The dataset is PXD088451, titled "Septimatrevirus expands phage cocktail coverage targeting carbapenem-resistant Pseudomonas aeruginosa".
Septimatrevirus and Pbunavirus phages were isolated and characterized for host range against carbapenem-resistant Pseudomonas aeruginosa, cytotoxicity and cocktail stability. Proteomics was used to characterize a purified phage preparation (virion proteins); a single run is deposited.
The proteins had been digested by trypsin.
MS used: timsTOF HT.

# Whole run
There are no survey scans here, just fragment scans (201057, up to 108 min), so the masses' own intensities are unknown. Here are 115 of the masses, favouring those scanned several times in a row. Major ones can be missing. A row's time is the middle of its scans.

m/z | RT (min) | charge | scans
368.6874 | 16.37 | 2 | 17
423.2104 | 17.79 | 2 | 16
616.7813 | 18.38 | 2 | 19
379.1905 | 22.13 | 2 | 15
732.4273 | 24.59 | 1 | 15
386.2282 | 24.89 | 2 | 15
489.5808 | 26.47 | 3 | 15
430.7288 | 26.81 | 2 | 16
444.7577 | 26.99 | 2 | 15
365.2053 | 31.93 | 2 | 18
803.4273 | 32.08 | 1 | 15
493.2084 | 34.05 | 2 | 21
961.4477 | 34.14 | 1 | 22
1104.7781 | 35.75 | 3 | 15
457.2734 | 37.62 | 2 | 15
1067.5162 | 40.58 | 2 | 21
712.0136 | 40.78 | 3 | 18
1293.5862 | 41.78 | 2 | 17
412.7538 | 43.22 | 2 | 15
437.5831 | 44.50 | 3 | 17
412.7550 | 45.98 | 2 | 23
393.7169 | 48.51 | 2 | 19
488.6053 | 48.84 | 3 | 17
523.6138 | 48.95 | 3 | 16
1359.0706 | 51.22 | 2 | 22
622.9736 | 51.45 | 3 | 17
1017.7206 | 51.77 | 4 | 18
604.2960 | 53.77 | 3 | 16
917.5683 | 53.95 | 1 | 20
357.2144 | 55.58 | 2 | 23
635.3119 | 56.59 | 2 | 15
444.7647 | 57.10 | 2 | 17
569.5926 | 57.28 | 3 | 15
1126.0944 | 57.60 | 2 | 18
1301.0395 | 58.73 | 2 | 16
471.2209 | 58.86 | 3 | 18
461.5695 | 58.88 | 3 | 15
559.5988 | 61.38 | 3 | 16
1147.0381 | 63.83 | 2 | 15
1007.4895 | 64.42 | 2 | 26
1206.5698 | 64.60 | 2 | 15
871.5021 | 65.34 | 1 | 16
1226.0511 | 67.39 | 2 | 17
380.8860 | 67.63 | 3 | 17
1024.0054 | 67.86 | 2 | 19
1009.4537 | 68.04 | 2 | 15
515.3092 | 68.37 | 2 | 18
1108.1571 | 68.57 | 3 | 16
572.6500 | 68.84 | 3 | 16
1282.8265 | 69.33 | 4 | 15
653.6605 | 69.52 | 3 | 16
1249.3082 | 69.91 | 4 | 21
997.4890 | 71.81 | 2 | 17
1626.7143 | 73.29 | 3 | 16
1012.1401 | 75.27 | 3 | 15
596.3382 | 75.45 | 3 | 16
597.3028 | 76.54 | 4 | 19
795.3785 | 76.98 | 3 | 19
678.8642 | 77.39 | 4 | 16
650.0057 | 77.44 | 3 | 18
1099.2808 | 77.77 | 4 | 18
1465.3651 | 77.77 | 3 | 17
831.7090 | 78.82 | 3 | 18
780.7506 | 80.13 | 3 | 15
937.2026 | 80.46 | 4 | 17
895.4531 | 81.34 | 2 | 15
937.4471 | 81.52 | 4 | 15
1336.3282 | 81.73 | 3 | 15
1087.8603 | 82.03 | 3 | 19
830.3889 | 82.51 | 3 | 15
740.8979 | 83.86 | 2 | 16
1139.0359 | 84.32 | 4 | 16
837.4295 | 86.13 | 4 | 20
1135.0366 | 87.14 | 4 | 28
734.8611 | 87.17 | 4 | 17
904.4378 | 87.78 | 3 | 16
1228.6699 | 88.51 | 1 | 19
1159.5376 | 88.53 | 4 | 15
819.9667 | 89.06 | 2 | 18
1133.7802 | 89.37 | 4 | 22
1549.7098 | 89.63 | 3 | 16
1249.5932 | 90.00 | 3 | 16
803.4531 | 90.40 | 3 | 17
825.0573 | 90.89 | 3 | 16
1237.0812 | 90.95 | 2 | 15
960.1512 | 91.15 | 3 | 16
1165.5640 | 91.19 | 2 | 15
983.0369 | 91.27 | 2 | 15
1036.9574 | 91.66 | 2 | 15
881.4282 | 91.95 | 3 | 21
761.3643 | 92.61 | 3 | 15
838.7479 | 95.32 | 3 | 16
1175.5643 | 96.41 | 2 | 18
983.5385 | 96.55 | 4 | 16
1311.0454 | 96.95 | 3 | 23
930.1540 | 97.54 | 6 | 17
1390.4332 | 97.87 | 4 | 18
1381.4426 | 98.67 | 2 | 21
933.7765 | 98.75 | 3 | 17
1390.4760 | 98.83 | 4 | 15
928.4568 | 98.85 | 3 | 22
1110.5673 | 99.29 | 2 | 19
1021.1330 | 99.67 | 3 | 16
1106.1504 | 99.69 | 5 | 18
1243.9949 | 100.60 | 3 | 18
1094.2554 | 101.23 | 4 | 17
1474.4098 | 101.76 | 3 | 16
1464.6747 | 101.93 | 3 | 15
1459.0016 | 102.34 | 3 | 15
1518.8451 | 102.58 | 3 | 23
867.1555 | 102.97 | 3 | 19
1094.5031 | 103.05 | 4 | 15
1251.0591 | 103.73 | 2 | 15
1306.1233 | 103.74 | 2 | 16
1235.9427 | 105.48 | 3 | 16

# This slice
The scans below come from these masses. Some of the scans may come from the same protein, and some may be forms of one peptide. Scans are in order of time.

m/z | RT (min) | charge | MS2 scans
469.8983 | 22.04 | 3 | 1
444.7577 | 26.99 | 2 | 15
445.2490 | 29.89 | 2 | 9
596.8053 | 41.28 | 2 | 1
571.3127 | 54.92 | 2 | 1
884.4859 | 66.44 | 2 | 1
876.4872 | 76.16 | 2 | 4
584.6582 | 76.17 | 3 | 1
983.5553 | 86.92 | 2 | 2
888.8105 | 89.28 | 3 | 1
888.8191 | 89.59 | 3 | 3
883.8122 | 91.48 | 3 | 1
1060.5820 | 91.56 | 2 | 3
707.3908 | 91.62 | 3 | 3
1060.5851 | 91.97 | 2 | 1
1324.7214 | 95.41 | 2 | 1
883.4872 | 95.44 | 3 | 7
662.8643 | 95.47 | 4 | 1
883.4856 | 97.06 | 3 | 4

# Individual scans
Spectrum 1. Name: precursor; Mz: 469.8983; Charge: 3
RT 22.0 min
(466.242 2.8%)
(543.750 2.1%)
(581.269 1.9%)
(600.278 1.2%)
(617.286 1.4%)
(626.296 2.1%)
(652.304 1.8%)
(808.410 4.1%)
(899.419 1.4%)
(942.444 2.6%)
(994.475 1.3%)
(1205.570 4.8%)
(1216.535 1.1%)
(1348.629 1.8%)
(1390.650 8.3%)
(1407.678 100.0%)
Assignments:
y4	466.242
b10++	543.750
y5	581.269
b5	600.278
b11++	617.286
y11++	626.296
y6	652.304
y7	808.410
b8	942.444
y9	994.475
b11-NH3	1216.535
p	1407.678
Rank 1: RQEADRADSGFR (99%)
Source protein: Internal (Core) protein (A0A6M4B765, Pseudomonas phage Epa15)

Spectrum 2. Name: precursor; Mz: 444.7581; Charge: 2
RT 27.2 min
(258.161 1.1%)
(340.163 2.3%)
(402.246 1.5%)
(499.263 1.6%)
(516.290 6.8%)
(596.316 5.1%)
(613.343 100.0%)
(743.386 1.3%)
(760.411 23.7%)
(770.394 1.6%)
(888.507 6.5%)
Assignments:
b2-H2O	258.161
internal PNQ	340.163
y3	402.246
y4-NH3	499.263
y4	516.290
y5-NH3	596.316
y5	613.343
y6-NH3	743.386
y6	760.411
p	888.507
Rank 1: KFPNQVR (99%)
Source protein: Internal (Core) protein (A0A6M4B765, Pseudomonas phage Epa15)

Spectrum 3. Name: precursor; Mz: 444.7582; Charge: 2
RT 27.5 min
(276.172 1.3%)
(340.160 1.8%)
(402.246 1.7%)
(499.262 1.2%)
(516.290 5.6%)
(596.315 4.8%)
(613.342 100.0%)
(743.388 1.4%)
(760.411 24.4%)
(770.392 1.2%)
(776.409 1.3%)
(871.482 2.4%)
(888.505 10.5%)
The same precursor as scan 2 and at about the same time. Recurring here: scan 2's y3, y4, y5 and y6.
Assignments:
b2	276.172
internal PNQ	340.160
y3	402.246
y4-NH3	499.262
y4	516.290
y5-NH3	596.315
y5	613.342
y6-NH3	743.388
y6	760.411
p	888.505
Rank 1: KFPNQVR (99%)
Source protein: Internal (Core) protein (A0A6M4B765, Pseudomonas phage Epa15)

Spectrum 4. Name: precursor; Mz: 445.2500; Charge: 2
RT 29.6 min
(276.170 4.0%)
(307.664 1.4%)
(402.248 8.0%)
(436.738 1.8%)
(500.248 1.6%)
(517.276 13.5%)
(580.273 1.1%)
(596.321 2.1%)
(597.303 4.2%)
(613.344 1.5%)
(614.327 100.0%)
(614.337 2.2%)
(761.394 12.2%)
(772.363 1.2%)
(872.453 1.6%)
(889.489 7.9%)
Against scan 3, the neutral mass is about 0.98 Da heavier. Recurring here: that scan's b2 and y3. Shifted by that mass: scan 3's y4 to 517.276, y5 to 614.327, y6 to 761.394.
Assignments:
b2	276.170
y5++	307.664
y3	402.248
p-NH3++	436.738
y4-NH3	500.248
y4	517.276
y5-NH3	597.303
y5	614.327
y6	761.394
p	889.489
Rank 1: KFPN[+0.9840]QVR (95%)
Source protein: Internal (Core) protein (A0A6M4B765, Pseudomonas phage Epa15)

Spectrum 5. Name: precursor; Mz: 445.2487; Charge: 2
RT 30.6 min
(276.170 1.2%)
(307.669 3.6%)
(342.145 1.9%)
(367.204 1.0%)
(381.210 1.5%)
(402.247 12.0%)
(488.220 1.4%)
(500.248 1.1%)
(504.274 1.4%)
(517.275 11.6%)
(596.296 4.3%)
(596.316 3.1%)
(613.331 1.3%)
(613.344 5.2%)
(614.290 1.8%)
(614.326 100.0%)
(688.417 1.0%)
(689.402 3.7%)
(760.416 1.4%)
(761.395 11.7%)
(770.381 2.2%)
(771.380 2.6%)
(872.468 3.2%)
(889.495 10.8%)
The same precursor as scan 4. The peaks in common include that scan's b2, y3, y4, y5, y5++ and y6.
Assignments:
b2	276.170
y5++	307.669
y3	402.247
y4-NH3	500.248
y4	517.275
y5	614.326
y6	761.395
p	889.495
Rank 1: KFPN[+0.9840]QVR (98%)
Source protein: Internal (Core) protein (A0A6M4B765, Pseudomonas phage Epa15)

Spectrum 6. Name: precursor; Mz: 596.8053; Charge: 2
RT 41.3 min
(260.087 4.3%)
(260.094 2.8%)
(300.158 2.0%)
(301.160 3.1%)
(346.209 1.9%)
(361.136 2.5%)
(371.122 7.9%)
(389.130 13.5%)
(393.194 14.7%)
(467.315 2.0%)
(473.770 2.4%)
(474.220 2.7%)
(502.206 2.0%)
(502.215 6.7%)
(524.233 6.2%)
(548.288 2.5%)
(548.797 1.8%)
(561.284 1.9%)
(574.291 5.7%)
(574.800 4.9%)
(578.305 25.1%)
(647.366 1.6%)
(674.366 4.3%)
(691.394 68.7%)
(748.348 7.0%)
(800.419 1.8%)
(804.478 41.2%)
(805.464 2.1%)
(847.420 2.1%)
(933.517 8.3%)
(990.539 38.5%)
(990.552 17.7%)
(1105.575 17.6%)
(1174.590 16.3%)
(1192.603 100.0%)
Assignments:
b3	260.087
internal GEI	300.158
a4	361.136
b4-H2O	371.122
b4	389.130
y3	393.194
a5	474.220
b5	502.215
y4-NH3	561.284
y4	578.305
y5-NH3	674.366
y5	691.394
b7	800.419
y6	804.478
y7	933.517
y8	990.539
y9	1105.575
p	1192.603
Rank 1: SDGEILK[+57.0215]MSR (90%)
Source protein: Internal (Core) protein (A0A6M4B765, Pseudomonas phage Epa15)

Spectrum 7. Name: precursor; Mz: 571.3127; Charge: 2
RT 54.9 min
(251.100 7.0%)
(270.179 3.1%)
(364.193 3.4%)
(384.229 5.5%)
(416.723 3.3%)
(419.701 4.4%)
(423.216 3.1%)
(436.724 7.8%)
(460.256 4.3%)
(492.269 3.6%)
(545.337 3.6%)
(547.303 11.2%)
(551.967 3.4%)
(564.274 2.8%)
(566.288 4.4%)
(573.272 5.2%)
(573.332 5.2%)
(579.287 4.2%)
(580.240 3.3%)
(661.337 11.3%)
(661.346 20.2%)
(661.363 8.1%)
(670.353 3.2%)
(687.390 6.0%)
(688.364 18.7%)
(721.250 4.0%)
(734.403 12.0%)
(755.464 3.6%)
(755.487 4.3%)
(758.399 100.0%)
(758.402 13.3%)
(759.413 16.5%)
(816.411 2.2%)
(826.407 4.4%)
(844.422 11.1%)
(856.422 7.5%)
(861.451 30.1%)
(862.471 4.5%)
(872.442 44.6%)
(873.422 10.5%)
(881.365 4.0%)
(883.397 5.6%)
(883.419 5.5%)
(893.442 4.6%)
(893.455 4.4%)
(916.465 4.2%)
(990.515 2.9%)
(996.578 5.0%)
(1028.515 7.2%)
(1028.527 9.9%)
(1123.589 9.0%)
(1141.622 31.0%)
Assignments:
b3	270.179
y7++	436.724
y4	547.303
y5	661.346
y6	758.399
y7	872.442
y9	1028.527
p	1141.622
Rank 1: IGVNPNQIMR (99%)
Source protein: Internal (Core) protein (A0A6M4B765, Pseudomonas phage Epa15)

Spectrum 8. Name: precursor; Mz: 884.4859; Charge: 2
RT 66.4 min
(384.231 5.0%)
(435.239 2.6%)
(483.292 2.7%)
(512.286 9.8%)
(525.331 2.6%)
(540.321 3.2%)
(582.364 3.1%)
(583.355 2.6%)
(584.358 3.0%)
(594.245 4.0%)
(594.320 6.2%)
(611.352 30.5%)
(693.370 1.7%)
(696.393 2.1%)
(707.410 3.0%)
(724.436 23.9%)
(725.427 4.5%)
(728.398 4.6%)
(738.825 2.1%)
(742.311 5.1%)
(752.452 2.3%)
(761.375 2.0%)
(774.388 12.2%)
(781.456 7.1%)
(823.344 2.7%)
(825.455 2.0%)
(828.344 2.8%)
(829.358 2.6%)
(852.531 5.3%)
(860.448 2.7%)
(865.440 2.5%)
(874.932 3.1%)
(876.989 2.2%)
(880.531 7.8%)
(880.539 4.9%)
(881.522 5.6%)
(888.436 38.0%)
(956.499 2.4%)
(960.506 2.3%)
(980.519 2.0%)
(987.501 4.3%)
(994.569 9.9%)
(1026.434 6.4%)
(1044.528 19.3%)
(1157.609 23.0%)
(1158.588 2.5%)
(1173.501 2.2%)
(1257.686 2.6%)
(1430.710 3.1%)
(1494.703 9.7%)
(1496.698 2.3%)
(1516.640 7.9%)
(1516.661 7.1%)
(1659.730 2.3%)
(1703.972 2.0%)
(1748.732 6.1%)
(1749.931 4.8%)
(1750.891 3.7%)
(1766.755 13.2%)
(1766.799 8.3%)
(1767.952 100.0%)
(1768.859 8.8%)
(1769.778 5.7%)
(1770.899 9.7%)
Assignments:
b5	384.231
y3	435.239
b6	512.286
a7	583.355
b7-NH3	594.320
b7	611.352
y13-CH4SO++	696.393
b8-NH3	707.410
b8	724.436
y13++	728.398
y6	774.388
b9	781.456
a10	852.531
b10	880.531
y7	888.436
y8	987.501
b11	994.569
y9	1044.528
y10	1157.609
p	1767.952
Rank 1: AGAIAQVIGVNPNQIM[+15.9949]R (99%)
Source protein: Internal (Core) protein (A0A6M4B765, Pseudomonas phage Epa15)

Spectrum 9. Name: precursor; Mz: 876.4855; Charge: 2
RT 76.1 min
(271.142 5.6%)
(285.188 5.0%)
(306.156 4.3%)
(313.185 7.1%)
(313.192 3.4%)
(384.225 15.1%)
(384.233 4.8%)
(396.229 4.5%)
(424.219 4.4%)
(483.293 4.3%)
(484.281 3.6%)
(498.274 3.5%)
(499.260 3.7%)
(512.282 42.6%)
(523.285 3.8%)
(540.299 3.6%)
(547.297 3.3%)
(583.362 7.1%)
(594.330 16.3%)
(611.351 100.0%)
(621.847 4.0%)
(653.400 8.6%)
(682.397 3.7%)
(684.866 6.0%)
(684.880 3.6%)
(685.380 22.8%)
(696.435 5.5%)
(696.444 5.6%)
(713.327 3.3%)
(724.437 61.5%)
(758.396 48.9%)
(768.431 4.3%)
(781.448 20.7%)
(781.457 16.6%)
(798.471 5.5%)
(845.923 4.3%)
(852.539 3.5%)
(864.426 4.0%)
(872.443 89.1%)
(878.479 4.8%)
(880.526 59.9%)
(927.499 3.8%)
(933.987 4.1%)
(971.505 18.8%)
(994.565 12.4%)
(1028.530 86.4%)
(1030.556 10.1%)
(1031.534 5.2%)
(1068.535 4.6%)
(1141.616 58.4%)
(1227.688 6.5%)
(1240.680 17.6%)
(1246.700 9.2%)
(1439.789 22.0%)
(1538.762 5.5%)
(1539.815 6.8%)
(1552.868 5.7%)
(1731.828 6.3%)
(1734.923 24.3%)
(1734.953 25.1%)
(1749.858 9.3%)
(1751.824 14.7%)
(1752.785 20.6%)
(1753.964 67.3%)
Relative to scan 8, this peptide measures about 16.00 Da lighter. The peaks in common include scan 8's b5, b6, b7, b8, b9, b10 and b11. Shifted by that mass: scan 8's y6 to 758.396, y7 to 872.443, y8 to 971.505, y9 to 1028.530, y10 to 1141.616.
Assignments:
internal GVN	271.142
y2	306.156
b4	313.185
b5	384.225
b6	512.282
y4	547.297
b7-NH3	594.330
b7	611.351
y12++	684.880
a8	696.444
b8	724.437
y6	758.396
y14-NH3++	768.431
b9	781.457
y7	872.443
b10	880.526
y8	971.505
b11	994.565
y9	1028.530
y10	1141.616
y11	1240.680
y13	1439.789
y14	1552.868
Rank 1: AGAIAQVIGVNPNQIMR (99%)
Source protein: Internal (Core) protein (A0A6M4B765, Pseudomonas phage Epa15)

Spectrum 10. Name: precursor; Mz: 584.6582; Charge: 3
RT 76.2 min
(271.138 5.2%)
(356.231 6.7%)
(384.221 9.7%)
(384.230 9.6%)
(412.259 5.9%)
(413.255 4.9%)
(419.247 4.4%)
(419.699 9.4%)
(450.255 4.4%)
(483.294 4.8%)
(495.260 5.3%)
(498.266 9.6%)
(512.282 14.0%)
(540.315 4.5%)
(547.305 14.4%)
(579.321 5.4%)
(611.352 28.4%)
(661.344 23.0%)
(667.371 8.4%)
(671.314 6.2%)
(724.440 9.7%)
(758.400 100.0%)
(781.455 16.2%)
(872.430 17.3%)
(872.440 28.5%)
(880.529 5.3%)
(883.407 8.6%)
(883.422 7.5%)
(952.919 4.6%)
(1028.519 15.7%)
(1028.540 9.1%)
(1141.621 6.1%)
The same neutral mass as scan 9, in a different charge state and at about the same time. Shared peaks include that scan's b8, b9, b10, y4, y6, y7, y9 and y10.
Assignments:
a5	356.231
b5	384.221
internal IAQV	412.259
y3	419.247
b6-NH3	495.260
b6	512.282
y4	547.305
b7	611.352
y5	661.344
b8	724.440
y6	758.400
b9	781.455
y7	872.440
b10	880.529
y9	1028.540
y10	1141.621
Rank 1: AGAIAQVIGVNPNQIMR (99%)
Source protein: Internal (Core) protein (A0A6M4B765, Pseudomonas phage Epa15)

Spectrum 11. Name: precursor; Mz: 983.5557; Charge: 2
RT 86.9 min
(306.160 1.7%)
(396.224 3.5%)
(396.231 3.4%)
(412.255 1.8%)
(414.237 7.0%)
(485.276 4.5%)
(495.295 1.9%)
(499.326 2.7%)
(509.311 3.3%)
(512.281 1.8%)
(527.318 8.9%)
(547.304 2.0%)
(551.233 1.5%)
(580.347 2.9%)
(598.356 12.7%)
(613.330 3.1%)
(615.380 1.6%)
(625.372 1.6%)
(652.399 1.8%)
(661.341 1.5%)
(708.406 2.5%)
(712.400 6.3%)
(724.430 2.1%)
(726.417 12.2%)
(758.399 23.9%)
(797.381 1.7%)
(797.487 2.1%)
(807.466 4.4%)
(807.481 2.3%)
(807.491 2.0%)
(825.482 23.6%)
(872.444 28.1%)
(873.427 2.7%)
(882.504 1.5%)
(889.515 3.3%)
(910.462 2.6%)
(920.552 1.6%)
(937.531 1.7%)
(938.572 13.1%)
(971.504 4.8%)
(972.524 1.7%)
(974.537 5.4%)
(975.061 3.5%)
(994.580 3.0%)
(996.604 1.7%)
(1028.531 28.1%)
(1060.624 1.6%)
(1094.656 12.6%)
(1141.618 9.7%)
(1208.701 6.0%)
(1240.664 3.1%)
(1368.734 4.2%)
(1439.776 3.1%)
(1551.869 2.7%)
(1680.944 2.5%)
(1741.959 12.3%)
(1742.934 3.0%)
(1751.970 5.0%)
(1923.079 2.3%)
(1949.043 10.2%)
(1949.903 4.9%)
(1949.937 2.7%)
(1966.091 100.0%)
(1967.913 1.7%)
Compared with scan 9, this peptide measures about 214.14 Da heavier. Recurring here: that scan's y4, y6, y7, y8, y9, y10, y11 and y13. Moved by the same mass: that scan's b4 to 527.318 (b6 here), b5 to 598.356 (b7 here), b6 to 726.417 (b8 here), b7 to 825.482 (b9 here), b8 to 938.572 (b10 here).
Assignments:
y2	306.160
b5-H2O	396.224
internal IAQV	412.255
b5	414.237
a6	499.326
b6-H2O	509.311
b6	527.318
y4	547.304
b7-H2O	580.347
b7	598.356
y5	661.341
b8-H2O	708.406
b8	726.417
y6	758.399
a9	797.487
b9-H2O	807.466
b9	825.482
y7	872.444
b10-H2O	920.552
b10	938.572
y8	971.504
p-H2O++	974.537
y9	1028.531
b12	1094.656
y10	1141.618
b13	1208.701
y11	1240.664
y12	1368.734
y13	1439.776
y16	1680.944
y17	1751.970
p	1966.091
Rank 1: LTAGAIAQVIGVNPNQIMR (99%)
Source protein: Internal (Core) protein (A0A6M4B765, Pseudomonas phage Epa15)

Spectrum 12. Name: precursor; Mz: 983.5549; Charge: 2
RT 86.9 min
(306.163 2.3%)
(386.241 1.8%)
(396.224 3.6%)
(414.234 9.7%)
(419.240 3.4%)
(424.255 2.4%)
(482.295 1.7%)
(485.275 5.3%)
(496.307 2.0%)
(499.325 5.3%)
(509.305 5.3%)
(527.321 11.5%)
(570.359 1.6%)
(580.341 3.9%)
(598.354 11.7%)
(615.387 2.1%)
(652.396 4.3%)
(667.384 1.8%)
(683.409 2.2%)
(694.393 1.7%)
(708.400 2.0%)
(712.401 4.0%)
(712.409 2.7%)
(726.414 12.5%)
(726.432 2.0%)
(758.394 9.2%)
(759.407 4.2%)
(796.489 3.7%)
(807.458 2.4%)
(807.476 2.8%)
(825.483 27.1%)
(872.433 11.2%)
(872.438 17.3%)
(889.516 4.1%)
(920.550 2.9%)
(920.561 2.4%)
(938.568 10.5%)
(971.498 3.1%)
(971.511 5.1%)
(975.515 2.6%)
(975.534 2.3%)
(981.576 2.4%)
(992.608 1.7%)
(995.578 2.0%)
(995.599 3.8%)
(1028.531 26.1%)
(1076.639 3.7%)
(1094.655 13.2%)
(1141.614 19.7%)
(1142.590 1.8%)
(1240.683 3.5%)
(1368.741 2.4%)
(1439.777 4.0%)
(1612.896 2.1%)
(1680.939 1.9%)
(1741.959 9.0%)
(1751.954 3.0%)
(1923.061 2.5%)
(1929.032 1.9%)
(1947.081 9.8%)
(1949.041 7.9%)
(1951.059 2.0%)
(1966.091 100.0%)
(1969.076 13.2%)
Same precursor as scan 11 and at about the same time. Shared peaks include that scan's y8, y9, y10, y11, y12, y13, y16 and y17.
Assignments:
y2	306.163
a5	386.241
b5-H2O	396.224
b5	414.234
y3	419.240
a6	499.325
b6-H2O	509.305
b6	527.321
a7	570.359
b7-H2O	580.341
b7	598.354
b8-H2O	708.400
b8	726.414
y6	758.394
b9-H2O	807.476
b9	825.483
y7	872.438
b10-H2O	920.561
b10	938.568
y8	971.511
b11	995.599
y9	1028.531
b12-H2O	1076.639
b12	1094.655
y10	1141.614
y11	1240.683
y12	1368.741
y13	1439.777
y16	1680.939
y17	1751.954
p	1966.091
Rank 1: LTAGAIAQVIGVNPNQIMR (99%)
Source protein: Internal (Core) protein (A0A6M4B765, Pseudomonas phage Epa15)

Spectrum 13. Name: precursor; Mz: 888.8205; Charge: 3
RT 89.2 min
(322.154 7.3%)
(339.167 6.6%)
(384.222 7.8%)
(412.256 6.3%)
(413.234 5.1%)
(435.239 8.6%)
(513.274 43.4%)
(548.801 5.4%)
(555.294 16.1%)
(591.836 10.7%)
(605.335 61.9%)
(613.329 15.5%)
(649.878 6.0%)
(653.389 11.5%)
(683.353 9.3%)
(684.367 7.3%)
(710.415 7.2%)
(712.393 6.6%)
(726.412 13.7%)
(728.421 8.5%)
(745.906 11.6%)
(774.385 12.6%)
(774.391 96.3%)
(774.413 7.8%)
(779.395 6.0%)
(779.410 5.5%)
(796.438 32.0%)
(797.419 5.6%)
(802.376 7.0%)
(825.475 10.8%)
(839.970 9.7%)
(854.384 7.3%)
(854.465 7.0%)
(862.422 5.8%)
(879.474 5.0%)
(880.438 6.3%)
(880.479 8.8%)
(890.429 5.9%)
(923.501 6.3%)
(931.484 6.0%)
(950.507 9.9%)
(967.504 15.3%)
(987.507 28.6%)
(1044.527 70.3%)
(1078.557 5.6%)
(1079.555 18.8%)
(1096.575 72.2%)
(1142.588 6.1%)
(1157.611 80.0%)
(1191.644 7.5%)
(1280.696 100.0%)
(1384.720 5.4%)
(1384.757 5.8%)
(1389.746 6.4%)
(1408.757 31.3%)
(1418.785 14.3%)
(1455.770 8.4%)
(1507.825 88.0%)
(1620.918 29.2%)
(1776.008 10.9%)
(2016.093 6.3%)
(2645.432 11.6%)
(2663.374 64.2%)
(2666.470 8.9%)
Compared with scan 8, the neutral mass is about 896.48 Da heavier. The peaks in common include scan 8's y3, y6, y8, y9 and y10. Shifted by that mass: that scan's b5 to 1280.696 (b13 here), b6 to 1408.757 (b14 here), b7 to 1507.825 (b15 here), b8 to 1620.918 (b16 here).
Assignments:
y2	322.154
b3-NH3	339.167
internal AIAQ	384.222
internal IAQV	412.256
y3	435.239
b5	555.294
b6	683.353
y6	774.391
b7-NH3	779.410
b7	796.438
b8-H2O	879.474
y8-CH4SO	923.501
b9-H2O	950.507
y8	987.507
y9	1044.527
b11-H2O	1078.557
b11-NH3	1079.555
b11	1096.575
y10	1157.611
b12-H2O	1191.644
b13	1280.696
b14	1408.757
y13	1455.770
b15	1507.825
b16	1620.918
Rank 1: QNIQAQLTAGAIAQVIGVNPNQIM[+15.9949]R (99%)
Source protein: Internal (Core) protein (A0A6M4B765, Pseudomonas phage Epa15)

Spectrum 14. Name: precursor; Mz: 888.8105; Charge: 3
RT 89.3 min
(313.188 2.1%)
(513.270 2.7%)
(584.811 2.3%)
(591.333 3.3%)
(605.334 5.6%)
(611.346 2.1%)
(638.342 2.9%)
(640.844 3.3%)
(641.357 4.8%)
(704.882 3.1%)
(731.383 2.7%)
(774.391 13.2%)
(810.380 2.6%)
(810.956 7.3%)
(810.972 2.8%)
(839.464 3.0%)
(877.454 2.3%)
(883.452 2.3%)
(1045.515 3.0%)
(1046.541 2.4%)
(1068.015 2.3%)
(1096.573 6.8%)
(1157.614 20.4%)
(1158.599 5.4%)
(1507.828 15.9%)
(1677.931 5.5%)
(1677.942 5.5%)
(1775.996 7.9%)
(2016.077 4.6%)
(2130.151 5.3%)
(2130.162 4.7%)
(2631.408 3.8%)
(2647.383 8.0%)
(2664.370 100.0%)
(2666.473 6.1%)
The same precursor as scan 13 and at about the same time. Shared peaks include scan 13's b11, b15, y6 and y10.
Assignments:
internal IQA	313.188
y6	774.391
b11	1096.573
y10	1157.614
b15	1507.828
b17	1677.931
Rank 1: QNIQAQLTAGAIAQVIGVNPNQIM[+15.9949]R (60%)
Source protein: Internal (Core) protein (A0A6M4B765, Pseudomonas phage Epa15), if the peptide is right

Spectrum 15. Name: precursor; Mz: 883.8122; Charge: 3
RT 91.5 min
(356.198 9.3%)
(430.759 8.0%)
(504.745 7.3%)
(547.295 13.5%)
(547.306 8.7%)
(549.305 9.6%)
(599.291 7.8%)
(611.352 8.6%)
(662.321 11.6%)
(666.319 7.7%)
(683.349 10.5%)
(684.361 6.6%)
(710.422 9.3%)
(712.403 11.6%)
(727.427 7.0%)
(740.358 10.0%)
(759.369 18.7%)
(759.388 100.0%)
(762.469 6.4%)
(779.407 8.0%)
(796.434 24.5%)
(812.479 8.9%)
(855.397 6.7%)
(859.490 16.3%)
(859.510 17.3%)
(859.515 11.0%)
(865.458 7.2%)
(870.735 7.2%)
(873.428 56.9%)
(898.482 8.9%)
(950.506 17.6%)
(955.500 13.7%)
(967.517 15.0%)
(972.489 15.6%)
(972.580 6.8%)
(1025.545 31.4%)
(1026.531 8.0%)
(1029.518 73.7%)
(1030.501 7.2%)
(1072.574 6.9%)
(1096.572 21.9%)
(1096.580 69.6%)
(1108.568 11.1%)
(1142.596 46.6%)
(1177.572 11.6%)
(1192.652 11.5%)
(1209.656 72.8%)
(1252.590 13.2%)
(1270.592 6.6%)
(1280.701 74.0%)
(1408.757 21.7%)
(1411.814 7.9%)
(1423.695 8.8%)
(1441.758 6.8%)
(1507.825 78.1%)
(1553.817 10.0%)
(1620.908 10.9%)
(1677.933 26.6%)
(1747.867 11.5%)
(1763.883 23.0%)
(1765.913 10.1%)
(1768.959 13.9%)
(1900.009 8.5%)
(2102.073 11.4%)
Against scan 13, this peptide measures about 15.02 Da lighter. The peaks in common include that scan's b6, b7, b11, b13, b14, b15 and b16. Shifted by that mass: that scan's y8 to 972.489, y9 to 1029.518, y10 to 1142.596.
Assignments:
b3	356.198
y4	547.306
y5	662.321
b6-NH3	666.319
b6	683.349
y6	759.388
b7-NH3	779.407
b7	796.434
y7	873.428
b9-H2O	950.506
y8	972.489
b10	1025.545
y9	1029.518
b11	1096.572
y10	1142.596
b12-NH3	1192.652
b12	1209.656
b13	1280.701
b14	1408.757
b15	1507.825
y14	1553.817
b16	1620.908
b17	1677.933
Rank 1: QNIQAQLTAGAIAQVIGVNPN[+0.9840]QIMR (95%)
Source protein: Internal (Core) protein (A0A6M4B765, Pseudomonas phage Epa15)

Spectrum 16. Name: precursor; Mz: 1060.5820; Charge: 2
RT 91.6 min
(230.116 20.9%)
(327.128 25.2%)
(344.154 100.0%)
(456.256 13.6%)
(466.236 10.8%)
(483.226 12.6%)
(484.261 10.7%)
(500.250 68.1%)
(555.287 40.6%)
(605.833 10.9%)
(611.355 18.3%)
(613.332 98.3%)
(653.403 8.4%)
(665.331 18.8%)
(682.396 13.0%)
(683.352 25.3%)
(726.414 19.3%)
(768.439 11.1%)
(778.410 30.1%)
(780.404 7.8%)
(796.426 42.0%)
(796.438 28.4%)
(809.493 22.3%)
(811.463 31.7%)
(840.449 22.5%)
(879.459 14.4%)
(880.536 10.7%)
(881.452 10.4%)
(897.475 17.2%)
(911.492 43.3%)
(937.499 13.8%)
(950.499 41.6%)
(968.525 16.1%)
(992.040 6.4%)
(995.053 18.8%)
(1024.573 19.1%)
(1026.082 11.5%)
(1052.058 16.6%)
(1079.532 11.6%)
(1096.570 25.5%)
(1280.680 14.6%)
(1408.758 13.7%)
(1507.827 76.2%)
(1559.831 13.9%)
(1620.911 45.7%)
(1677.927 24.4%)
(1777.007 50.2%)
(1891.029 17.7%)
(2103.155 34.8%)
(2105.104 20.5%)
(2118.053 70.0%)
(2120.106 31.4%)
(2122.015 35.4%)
Relative to scan 15, the neutral mass is about 529.27 Da lighter. Shared peaks include scan 15's b6, b7, b11, b13, b14, b15, b16 and b17. Moved by the same mass: that scan's y6 to 230.116 (y2 here), y7 to 344.154 (y3 here), y9 to 500.250 (y5 here), y10 to 613.332 (y6 here), y14 to 1024.573 (y10 here).
Assignments:
y2	230.116
y3-NH3	327.128
y3	344.154
a4	456.256
b4-H2O	466.236
y5-NH3	483.226
b4	484.261
y5	500.250
b5	555.287
y6	613.332
b6-H2O	665.331
b6	683.352
a7	768.439
b7-H2O	778.410
b7	796.426
y8	840.449
b8-H2O	879.459
b8	897.475
y9	911.492
b9-H2O	950.499
b9	968.525
y10	1024.573
p-NH3++	1052.058
b11-NH3	1079.532
b11	1096.570
b13	1280.680
b14	1408.758
b15	1507.827
b16	1620.911
b17	1677.927
b18	1777.007
b19	1891.029
Rank 1: QNIQAQLTAGAIAQVIGVNPN (99%)
Source protein: Internal (Core) protein (A0A6M4B765, Pseudomonas phage Epa15)

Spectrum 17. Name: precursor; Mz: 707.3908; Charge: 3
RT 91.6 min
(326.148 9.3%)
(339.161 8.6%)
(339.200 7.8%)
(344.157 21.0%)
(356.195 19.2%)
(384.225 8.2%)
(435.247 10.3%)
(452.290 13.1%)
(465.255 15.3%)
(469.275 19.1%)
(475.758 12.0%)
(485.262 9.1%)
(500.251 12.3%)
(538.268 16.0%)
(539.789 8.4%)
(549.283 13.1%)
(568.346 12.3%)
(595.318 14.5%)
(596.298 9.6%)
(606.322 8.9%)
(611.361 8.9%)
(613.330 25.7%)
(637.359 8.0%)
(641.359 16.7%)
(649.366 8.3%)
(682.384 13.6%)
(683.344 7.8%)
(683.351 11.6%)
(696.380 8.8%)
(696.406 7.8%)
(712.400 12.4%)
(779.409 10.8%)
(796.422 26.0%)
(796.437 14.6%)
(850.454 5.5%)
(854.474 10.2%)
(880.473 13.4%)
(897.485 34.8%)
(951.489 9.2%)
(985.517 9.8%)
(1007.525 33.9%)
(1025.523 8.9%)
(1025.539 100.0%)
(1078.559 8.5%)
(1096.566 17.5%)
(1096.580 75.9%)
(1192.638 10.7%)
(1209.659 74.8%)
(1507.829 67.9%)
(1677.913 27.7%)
Same neutral mass as scan 16, in a different charge state and at about the same time. Shared peaks include that scan's b7, b8, b11, b15, b17, y3, y5 and y6.
Assignments:
y3-H2O	326.148
b3-NH3	339.161
y3	344.157
b3	356.195
internal AIAQ	384.225
y5	500.251
b5-NH3	538.268
y6-NH3	596.298
y6	613.330
b6	683.344
y7	712.400
b7-NH3	779.409
b7	796.437
b8	897.485
b9-NH3	951.489
b10-H2O	1007.525
b10	1025.539
b11-H2O	1078.559
b11	1096.580
b12-NH3	1192.638
b12	1209.659
b15	1507.829
b17	1677.913
Rank 1: QNIQAQLTAGAIAQVIGVNPN (99%)
Source protein: Internal (Core) protein (A0A6M4B765, Pseudomonas phage Epa15)

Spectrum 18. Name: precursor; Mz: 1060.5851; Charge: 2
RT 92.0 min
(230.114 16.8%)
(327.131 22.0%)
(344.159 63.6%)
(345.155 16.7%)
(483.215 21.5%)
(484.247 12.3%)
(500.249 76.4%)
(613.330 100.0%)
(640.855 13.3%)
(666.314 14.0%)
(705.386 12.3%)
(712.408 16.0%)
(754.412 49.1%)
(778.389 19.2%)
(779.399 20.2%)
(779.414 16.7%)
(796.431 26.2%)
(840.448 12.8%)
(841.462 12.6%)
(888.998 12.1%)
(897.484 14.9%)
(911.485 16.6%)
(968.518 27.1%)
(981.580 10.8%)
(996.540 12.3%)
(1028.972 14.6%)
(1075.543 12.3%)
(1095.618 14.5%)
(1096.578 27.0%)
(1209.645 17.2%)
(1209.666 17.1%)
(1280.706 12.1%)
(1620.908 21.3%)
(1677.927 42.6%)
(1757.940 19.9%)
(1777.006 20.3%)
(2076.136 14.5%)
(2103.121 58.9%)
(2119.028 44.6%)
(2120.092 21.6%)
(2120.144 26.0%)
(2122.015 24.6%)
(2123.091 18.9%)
Same neutral mass as scan 17, at another charge and at about the same time. Shared peaks include scan 17's b8, b11, b12, b17, y3, y5, y6 and y7.
Assignments:
y2	230.114
y3-NH3	327.131
y3	344.159
y5-NH3	483.215
b4	484.247
y5	500.249
y6	613.330
b6-NH3	666.314
y7	712.408
b7-NH3	779.399
b7	796.431
y8	840.448
b8	897.484
y9	911.485
b9	968.518
y11	1095.618
b11	1096.578
b12	1209.666
b13	1280.706
b16	1620.908
b17	1677.927
b18	1777.006
p	2120.144
Rank 1: QNIQAQLTAGAIAQVIGVNPN (99%)
Source protein: Internal (Core) protein (A0A6M4B765, Pseudomonas phage Epa15)

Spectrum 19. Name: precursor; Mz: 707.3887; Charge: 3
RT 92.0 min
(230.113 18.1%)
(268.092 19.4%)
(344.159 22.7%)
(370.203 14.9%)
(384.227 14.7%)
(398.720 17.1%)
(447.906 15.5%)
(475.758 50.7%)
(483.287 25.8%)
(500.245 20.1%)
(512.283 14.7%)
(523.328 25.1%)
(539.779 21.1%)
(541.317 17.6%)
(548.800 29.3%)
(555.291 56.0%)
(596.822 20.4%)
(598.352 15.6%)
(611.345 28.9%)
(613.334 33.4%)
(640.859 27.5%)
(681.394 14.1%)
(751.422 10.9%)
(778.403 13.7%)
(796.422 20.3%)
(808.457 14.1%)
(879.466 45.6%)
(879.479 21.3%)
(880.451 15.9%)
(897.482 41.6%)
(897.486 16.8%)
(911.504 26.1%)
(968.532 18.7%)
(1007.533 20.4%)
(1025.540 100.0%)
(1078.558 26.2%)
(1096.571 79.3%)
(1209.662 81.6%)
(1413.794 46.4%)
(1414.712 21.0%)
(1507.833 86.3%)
Same neutral mass as scan 16, at another charge and at about the same time. Shared peaks include scan 16's b9, b11, b15, y2, y3, y5, y6 and y9.
Assignments:
y2	230.113
y3	344.159
internal AIAQ	384.227
y5	500.245
b5	555.291
y6	613.334
b7	796.422
b8-H2O	879.466
b8-NH3	880.451
b8	897.482
y9	911.504
b9	968.532
b10-H2O	1007.533
b10	1025.540
b11-H2O	1078.558
b11	1096.571
b12	1209.662
b15	1507.833
Rank 1: QNIQAQLTAGAIAQVIGVNPN (99%)
Source protein: Internal (Core) protein (A0A6M4B765, Pseudomonas phage Epa15)

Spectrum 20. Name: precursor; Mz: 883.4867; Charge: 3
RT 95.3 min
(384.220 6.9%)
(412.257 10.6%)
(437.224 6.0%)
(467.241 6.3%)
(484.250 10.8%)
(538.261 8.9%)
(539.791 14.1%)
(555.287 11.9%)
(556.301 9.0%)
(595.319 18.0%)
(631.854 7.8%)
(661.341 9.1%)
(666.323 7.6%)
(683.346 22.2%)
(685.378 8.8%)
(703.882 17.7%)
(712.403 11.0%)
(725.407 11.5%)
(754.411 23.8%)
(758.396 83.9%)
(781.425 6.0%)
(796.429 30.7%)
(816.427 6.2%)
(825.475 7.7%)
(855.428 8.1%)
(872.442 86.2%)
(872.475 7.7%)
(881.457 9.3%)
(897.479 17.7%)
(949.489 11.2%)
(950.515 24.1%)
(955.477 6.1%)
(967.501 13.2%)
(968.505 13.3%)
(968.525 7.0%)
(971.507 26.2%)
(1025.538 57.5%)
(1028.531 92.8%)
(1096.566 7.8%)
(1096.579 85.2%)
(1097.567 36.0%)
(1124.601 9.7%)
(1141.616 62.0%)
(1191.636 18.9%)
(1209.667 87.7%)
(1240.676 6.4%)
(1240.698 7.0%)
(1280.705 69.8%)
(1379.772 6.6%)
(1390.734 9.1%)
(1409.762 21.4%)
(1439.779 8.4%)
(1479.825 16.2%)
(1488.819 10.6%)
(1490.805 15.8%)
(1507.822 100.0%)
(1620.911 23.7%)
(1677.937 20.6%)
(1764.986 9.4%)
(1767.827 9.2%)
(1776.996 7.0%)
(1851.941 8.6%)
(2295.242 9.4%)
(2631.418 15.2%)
Against scan 15, the neutral mass is about 0.98 Da lighter. Recurring here: that scan's b7, b10, b11, b12, b13, b15, b16 and b17. Shifted by that mass: that scan's y5 to 661.341, y6 to 758.396, y7 to 872.442, y8 to 971.507, y9 to 1028.531.
Assignments:
internal IAQV	412.257
b4	484.250
b5-NH3	538.261
b5	555.287
y5	661.341
b6-NH3	666.323
b6	683.346
y6	758.396
b7	796.429
y7	872.442
b8	897.479
b9-H2O	950.515
b9	968.525
y8	971.507
b10	1025.538
y9	1028.531
b11	1096.579
y10-NH3	1124.601
y10	1141.616
b12-H2O	1191.636
b12	1209.667
y11	1240.676
b13	1280.705
b14-H2O	1390.734
y13	1439.779
a15	1479.825
b15-NH3	1490.805
b15	1507.822
b16	1620.911
b17	1677.937
b18	1776.996
Rank 1: QNIQAQLTAGAIAQVIGVNPNQIMR (99%)
Source protein: Internal (Core) protein (A0A6M4B765, Pseudomonas phage Epa15)

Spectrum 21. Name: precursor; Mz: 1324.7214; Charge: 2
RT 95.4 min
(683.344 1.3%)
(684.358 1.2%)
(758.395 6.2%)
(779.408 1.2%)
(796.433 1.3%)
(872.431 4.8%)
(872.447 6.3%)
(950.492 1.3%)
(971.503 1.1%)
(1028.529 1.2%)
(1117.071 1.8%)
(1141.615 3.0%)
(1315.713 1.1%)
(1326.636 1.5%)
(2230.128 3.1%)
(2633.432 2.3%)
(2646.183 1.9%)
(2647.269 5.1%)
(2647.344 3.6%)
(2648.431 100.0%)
Same neutral mass as scan 20, at another charge and at about the same time. Recurring here: that scan's b6, b7, y6, y7, y8, y9 and y10.
Assignments:
b6	683.344
y6	758.395
b7-NH3	779.408
b7	796.433
y7	872.447
b9-H2O	950.492
y8	971.503
y9	1028.529
y10	1141.615
p-H2O++	1315.713
p	2648.431
Rank 1: QNIQAQLTAGAIAQVIGVNPNQIMR (90%)
Source protein: Internal (Core) protein (A0A6M4B765, Pseudomonas phage Epa15)

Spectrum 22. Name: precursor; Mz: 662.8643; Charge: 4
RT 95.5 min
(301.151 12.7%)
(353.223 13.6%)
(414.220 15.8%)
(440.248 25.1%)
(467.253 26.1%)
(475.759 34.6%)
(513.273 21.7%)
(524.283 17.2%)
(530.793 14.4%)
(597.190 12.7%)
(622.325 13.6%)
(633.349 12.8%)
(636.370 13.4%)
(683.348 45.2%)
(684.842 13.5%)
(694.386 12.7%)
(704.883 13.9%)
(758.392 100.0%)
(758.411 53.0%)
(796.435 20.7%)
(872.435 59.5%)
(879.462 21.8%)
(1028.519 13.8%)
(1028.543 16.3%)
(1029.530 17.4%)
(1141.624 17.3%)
The same neutral mass as scan 21, in a different charge state and at about the same time. The peaks in common include scan 21's b6, b7, y6, y7, y9 and y10.
Assignments:
internal TAGA	301.151
b6	683.348
y6	758.392
b7	796.435
y7	872.435
b8-H2O	879.462
y9	1028.519
y9 isotope	1029.530
y10	1141.624
Rank 1: QNIQAQLTAGAIAQVIGVNPNQIMR (90%)
Source protein: Internal (Core) protein (A0A6M4B765, Pseudomonas phage Epa15)

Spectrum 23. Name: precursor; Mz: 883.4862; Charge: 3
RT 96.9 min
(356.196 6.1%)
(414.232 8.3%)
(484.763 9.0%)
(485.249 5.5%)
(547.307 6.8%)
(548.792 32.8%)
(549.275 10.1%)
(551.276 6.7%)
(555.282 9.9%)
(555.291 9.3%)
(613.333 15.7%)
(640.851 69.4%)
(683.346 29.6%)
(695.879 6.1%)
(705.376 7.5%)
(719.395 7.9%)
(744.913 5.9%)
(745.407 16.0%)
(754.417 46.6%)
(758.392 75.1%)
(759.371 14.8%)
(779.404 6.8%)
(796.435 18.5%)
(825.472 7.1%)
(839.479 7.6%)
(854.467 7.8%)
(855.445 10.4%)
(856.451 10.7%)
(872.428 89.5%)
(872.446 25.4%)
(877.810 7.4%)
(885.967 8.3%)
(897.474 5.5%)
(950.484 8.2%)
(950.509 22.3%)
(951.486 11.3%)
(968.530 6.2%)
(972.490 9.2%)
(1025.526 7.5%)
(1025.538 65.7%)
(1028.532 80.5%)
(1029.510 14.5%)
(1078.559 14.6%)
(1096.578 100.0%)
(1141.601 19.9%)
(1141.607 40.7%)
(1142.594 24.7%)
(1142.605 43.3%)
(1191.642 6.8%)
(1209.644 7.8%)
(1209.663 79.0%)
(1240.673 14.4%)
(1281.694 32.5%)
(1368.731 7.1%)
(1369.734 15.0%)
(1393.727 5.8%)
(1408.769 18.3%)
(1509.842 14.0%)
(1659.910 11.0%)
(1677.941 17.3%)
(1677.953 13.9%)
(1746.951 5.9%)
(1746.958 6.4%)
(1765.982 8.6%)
Same precursor as scan 20, but 2 min later. The peaks in common include that scan's b11, b12, b17, y6, y7, y9, y10 and y11.
Assignments:
b3	356.196
y4	547.307
b5	555.291
b6	683.346
y6	758.392
b7-NH3	779.404
b7	796.435
y7	872.446
p-NH3+++	877.810
b8	897.474
b9-H2O	950.509
b9-NH3	951.486
b9	968.530
b10	1025.538
y9	1028.532
b11-H2O	1078.559
b11	1096.578
y10	1141.607
y10 isotope	1142.605
b12-H2O	1191.642
b12	1209.663
y11	1240.673
y12	1368.731
b14	1408.769
b17-H2O	1659.910
b17	1677.941
Rank 1: QNIQAQLTAGAIAQVIGVNPNQIMR (99%)
Source protein: Internal (Core) protein (A0A6M4B765, Pseudomonas phage Epa15)

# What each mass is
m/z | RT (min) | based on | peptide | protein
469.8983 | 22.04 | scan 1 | RQEADRADSGFR | Internal (Core) protein (A0A6M4B765)
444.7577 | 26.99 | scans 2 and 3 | KFPNQVR | Internal (Core) protein (A0A6M4B765)
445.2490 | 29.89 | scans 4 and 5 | KFPN[+0.9840]QVR | Internal (Core) protein (A0A6M4B765)
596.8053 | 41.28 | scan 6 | SDGEILK[+57.0215]MSR | Internal (Core) protein (A0A6M4B765)
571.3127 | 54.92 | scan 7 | IGVNPNQIMR | Internal (Core) protein (A0A6M4B765)
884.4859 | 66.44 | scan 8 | AGAIAQVIGVNPNQIM[+15.9949]R | Internal (Core) protein (A0A6M4B765)
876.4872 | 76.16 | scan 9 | AGAIAQVIGVNPNQIMR | Internal (Core) protein (A0A6M4B765)
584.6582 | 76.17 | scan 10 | AGAIAQVIGVNPNQIMR | Internal (Core) protein (A0A6M4B765)
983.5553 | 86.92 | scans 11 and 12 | LTAGAIAQVIGVNPNQIMR | Internal (Core) protein (A0A6M4B765)
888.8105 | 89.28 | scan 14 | QNIQAQLTAGAIAQVIGVNPNQIM[+15.9949]R (uncertain) | Internal (Core) protein (A0A6M4B765), if the peptide is right
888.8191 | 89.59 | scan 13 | QNIQAQLTAGAIAQVIGVNPNQIM[+15.9949]R | Internal (Core) protein (A0A6M4B765)
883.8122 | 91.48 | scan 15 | QNIQAQLTAGAIAQVIGVNPN[+0.9840]QIMR | Internal (Core) protein (A0A6M4B765)
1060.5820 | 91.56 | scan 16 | QNIQAQLTAGAIAQVIGVNPN | Internal (Core) protein (A0A6M4B765)
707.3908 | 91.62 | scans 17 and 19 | QNIQAQLTAGAIAQVIGVNPN | Internal (Core) protein (A0A6M4B765)
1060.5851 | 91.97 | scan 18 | QNIQAQLTAGAIAQVIGVNPN | Internal (Core) protein (A0A6M4B765)
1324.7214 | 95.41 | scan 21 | QNIQAQLTAGAIAQVIGVNPNQIMR | Internal (Core) protein (A0A6M4B765)
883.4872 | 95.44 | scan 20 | QNIQAQLTAGAIAQVIGVNPNQIMR | Internal (Core) protein (A0A6M4B765)
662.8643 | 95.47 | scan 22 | QNIQAQLTAGAIAQVIGVNPNQIMR | Internal (Core) protein (A0A6M4B765)
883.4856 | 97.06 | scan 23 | QNIQAQLTAGAIAQVIGVNPNQIMR | Internal (Core) protein (A0A6M4B765)

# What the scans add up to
- Scans 1, 2, 3, 4, 5, 6, 7, 8, 9, 10, 11, 12, 13, 15, 16, 17, 18, 19, 20, 21, 22 and 23: 8 peptides of Internal (Core) protein (A0A6M4B765, Pseudomonas phage Epa15). These scans cover residues 677-705 and 710-734 of its 858 residues. Scan 14 may belong here too.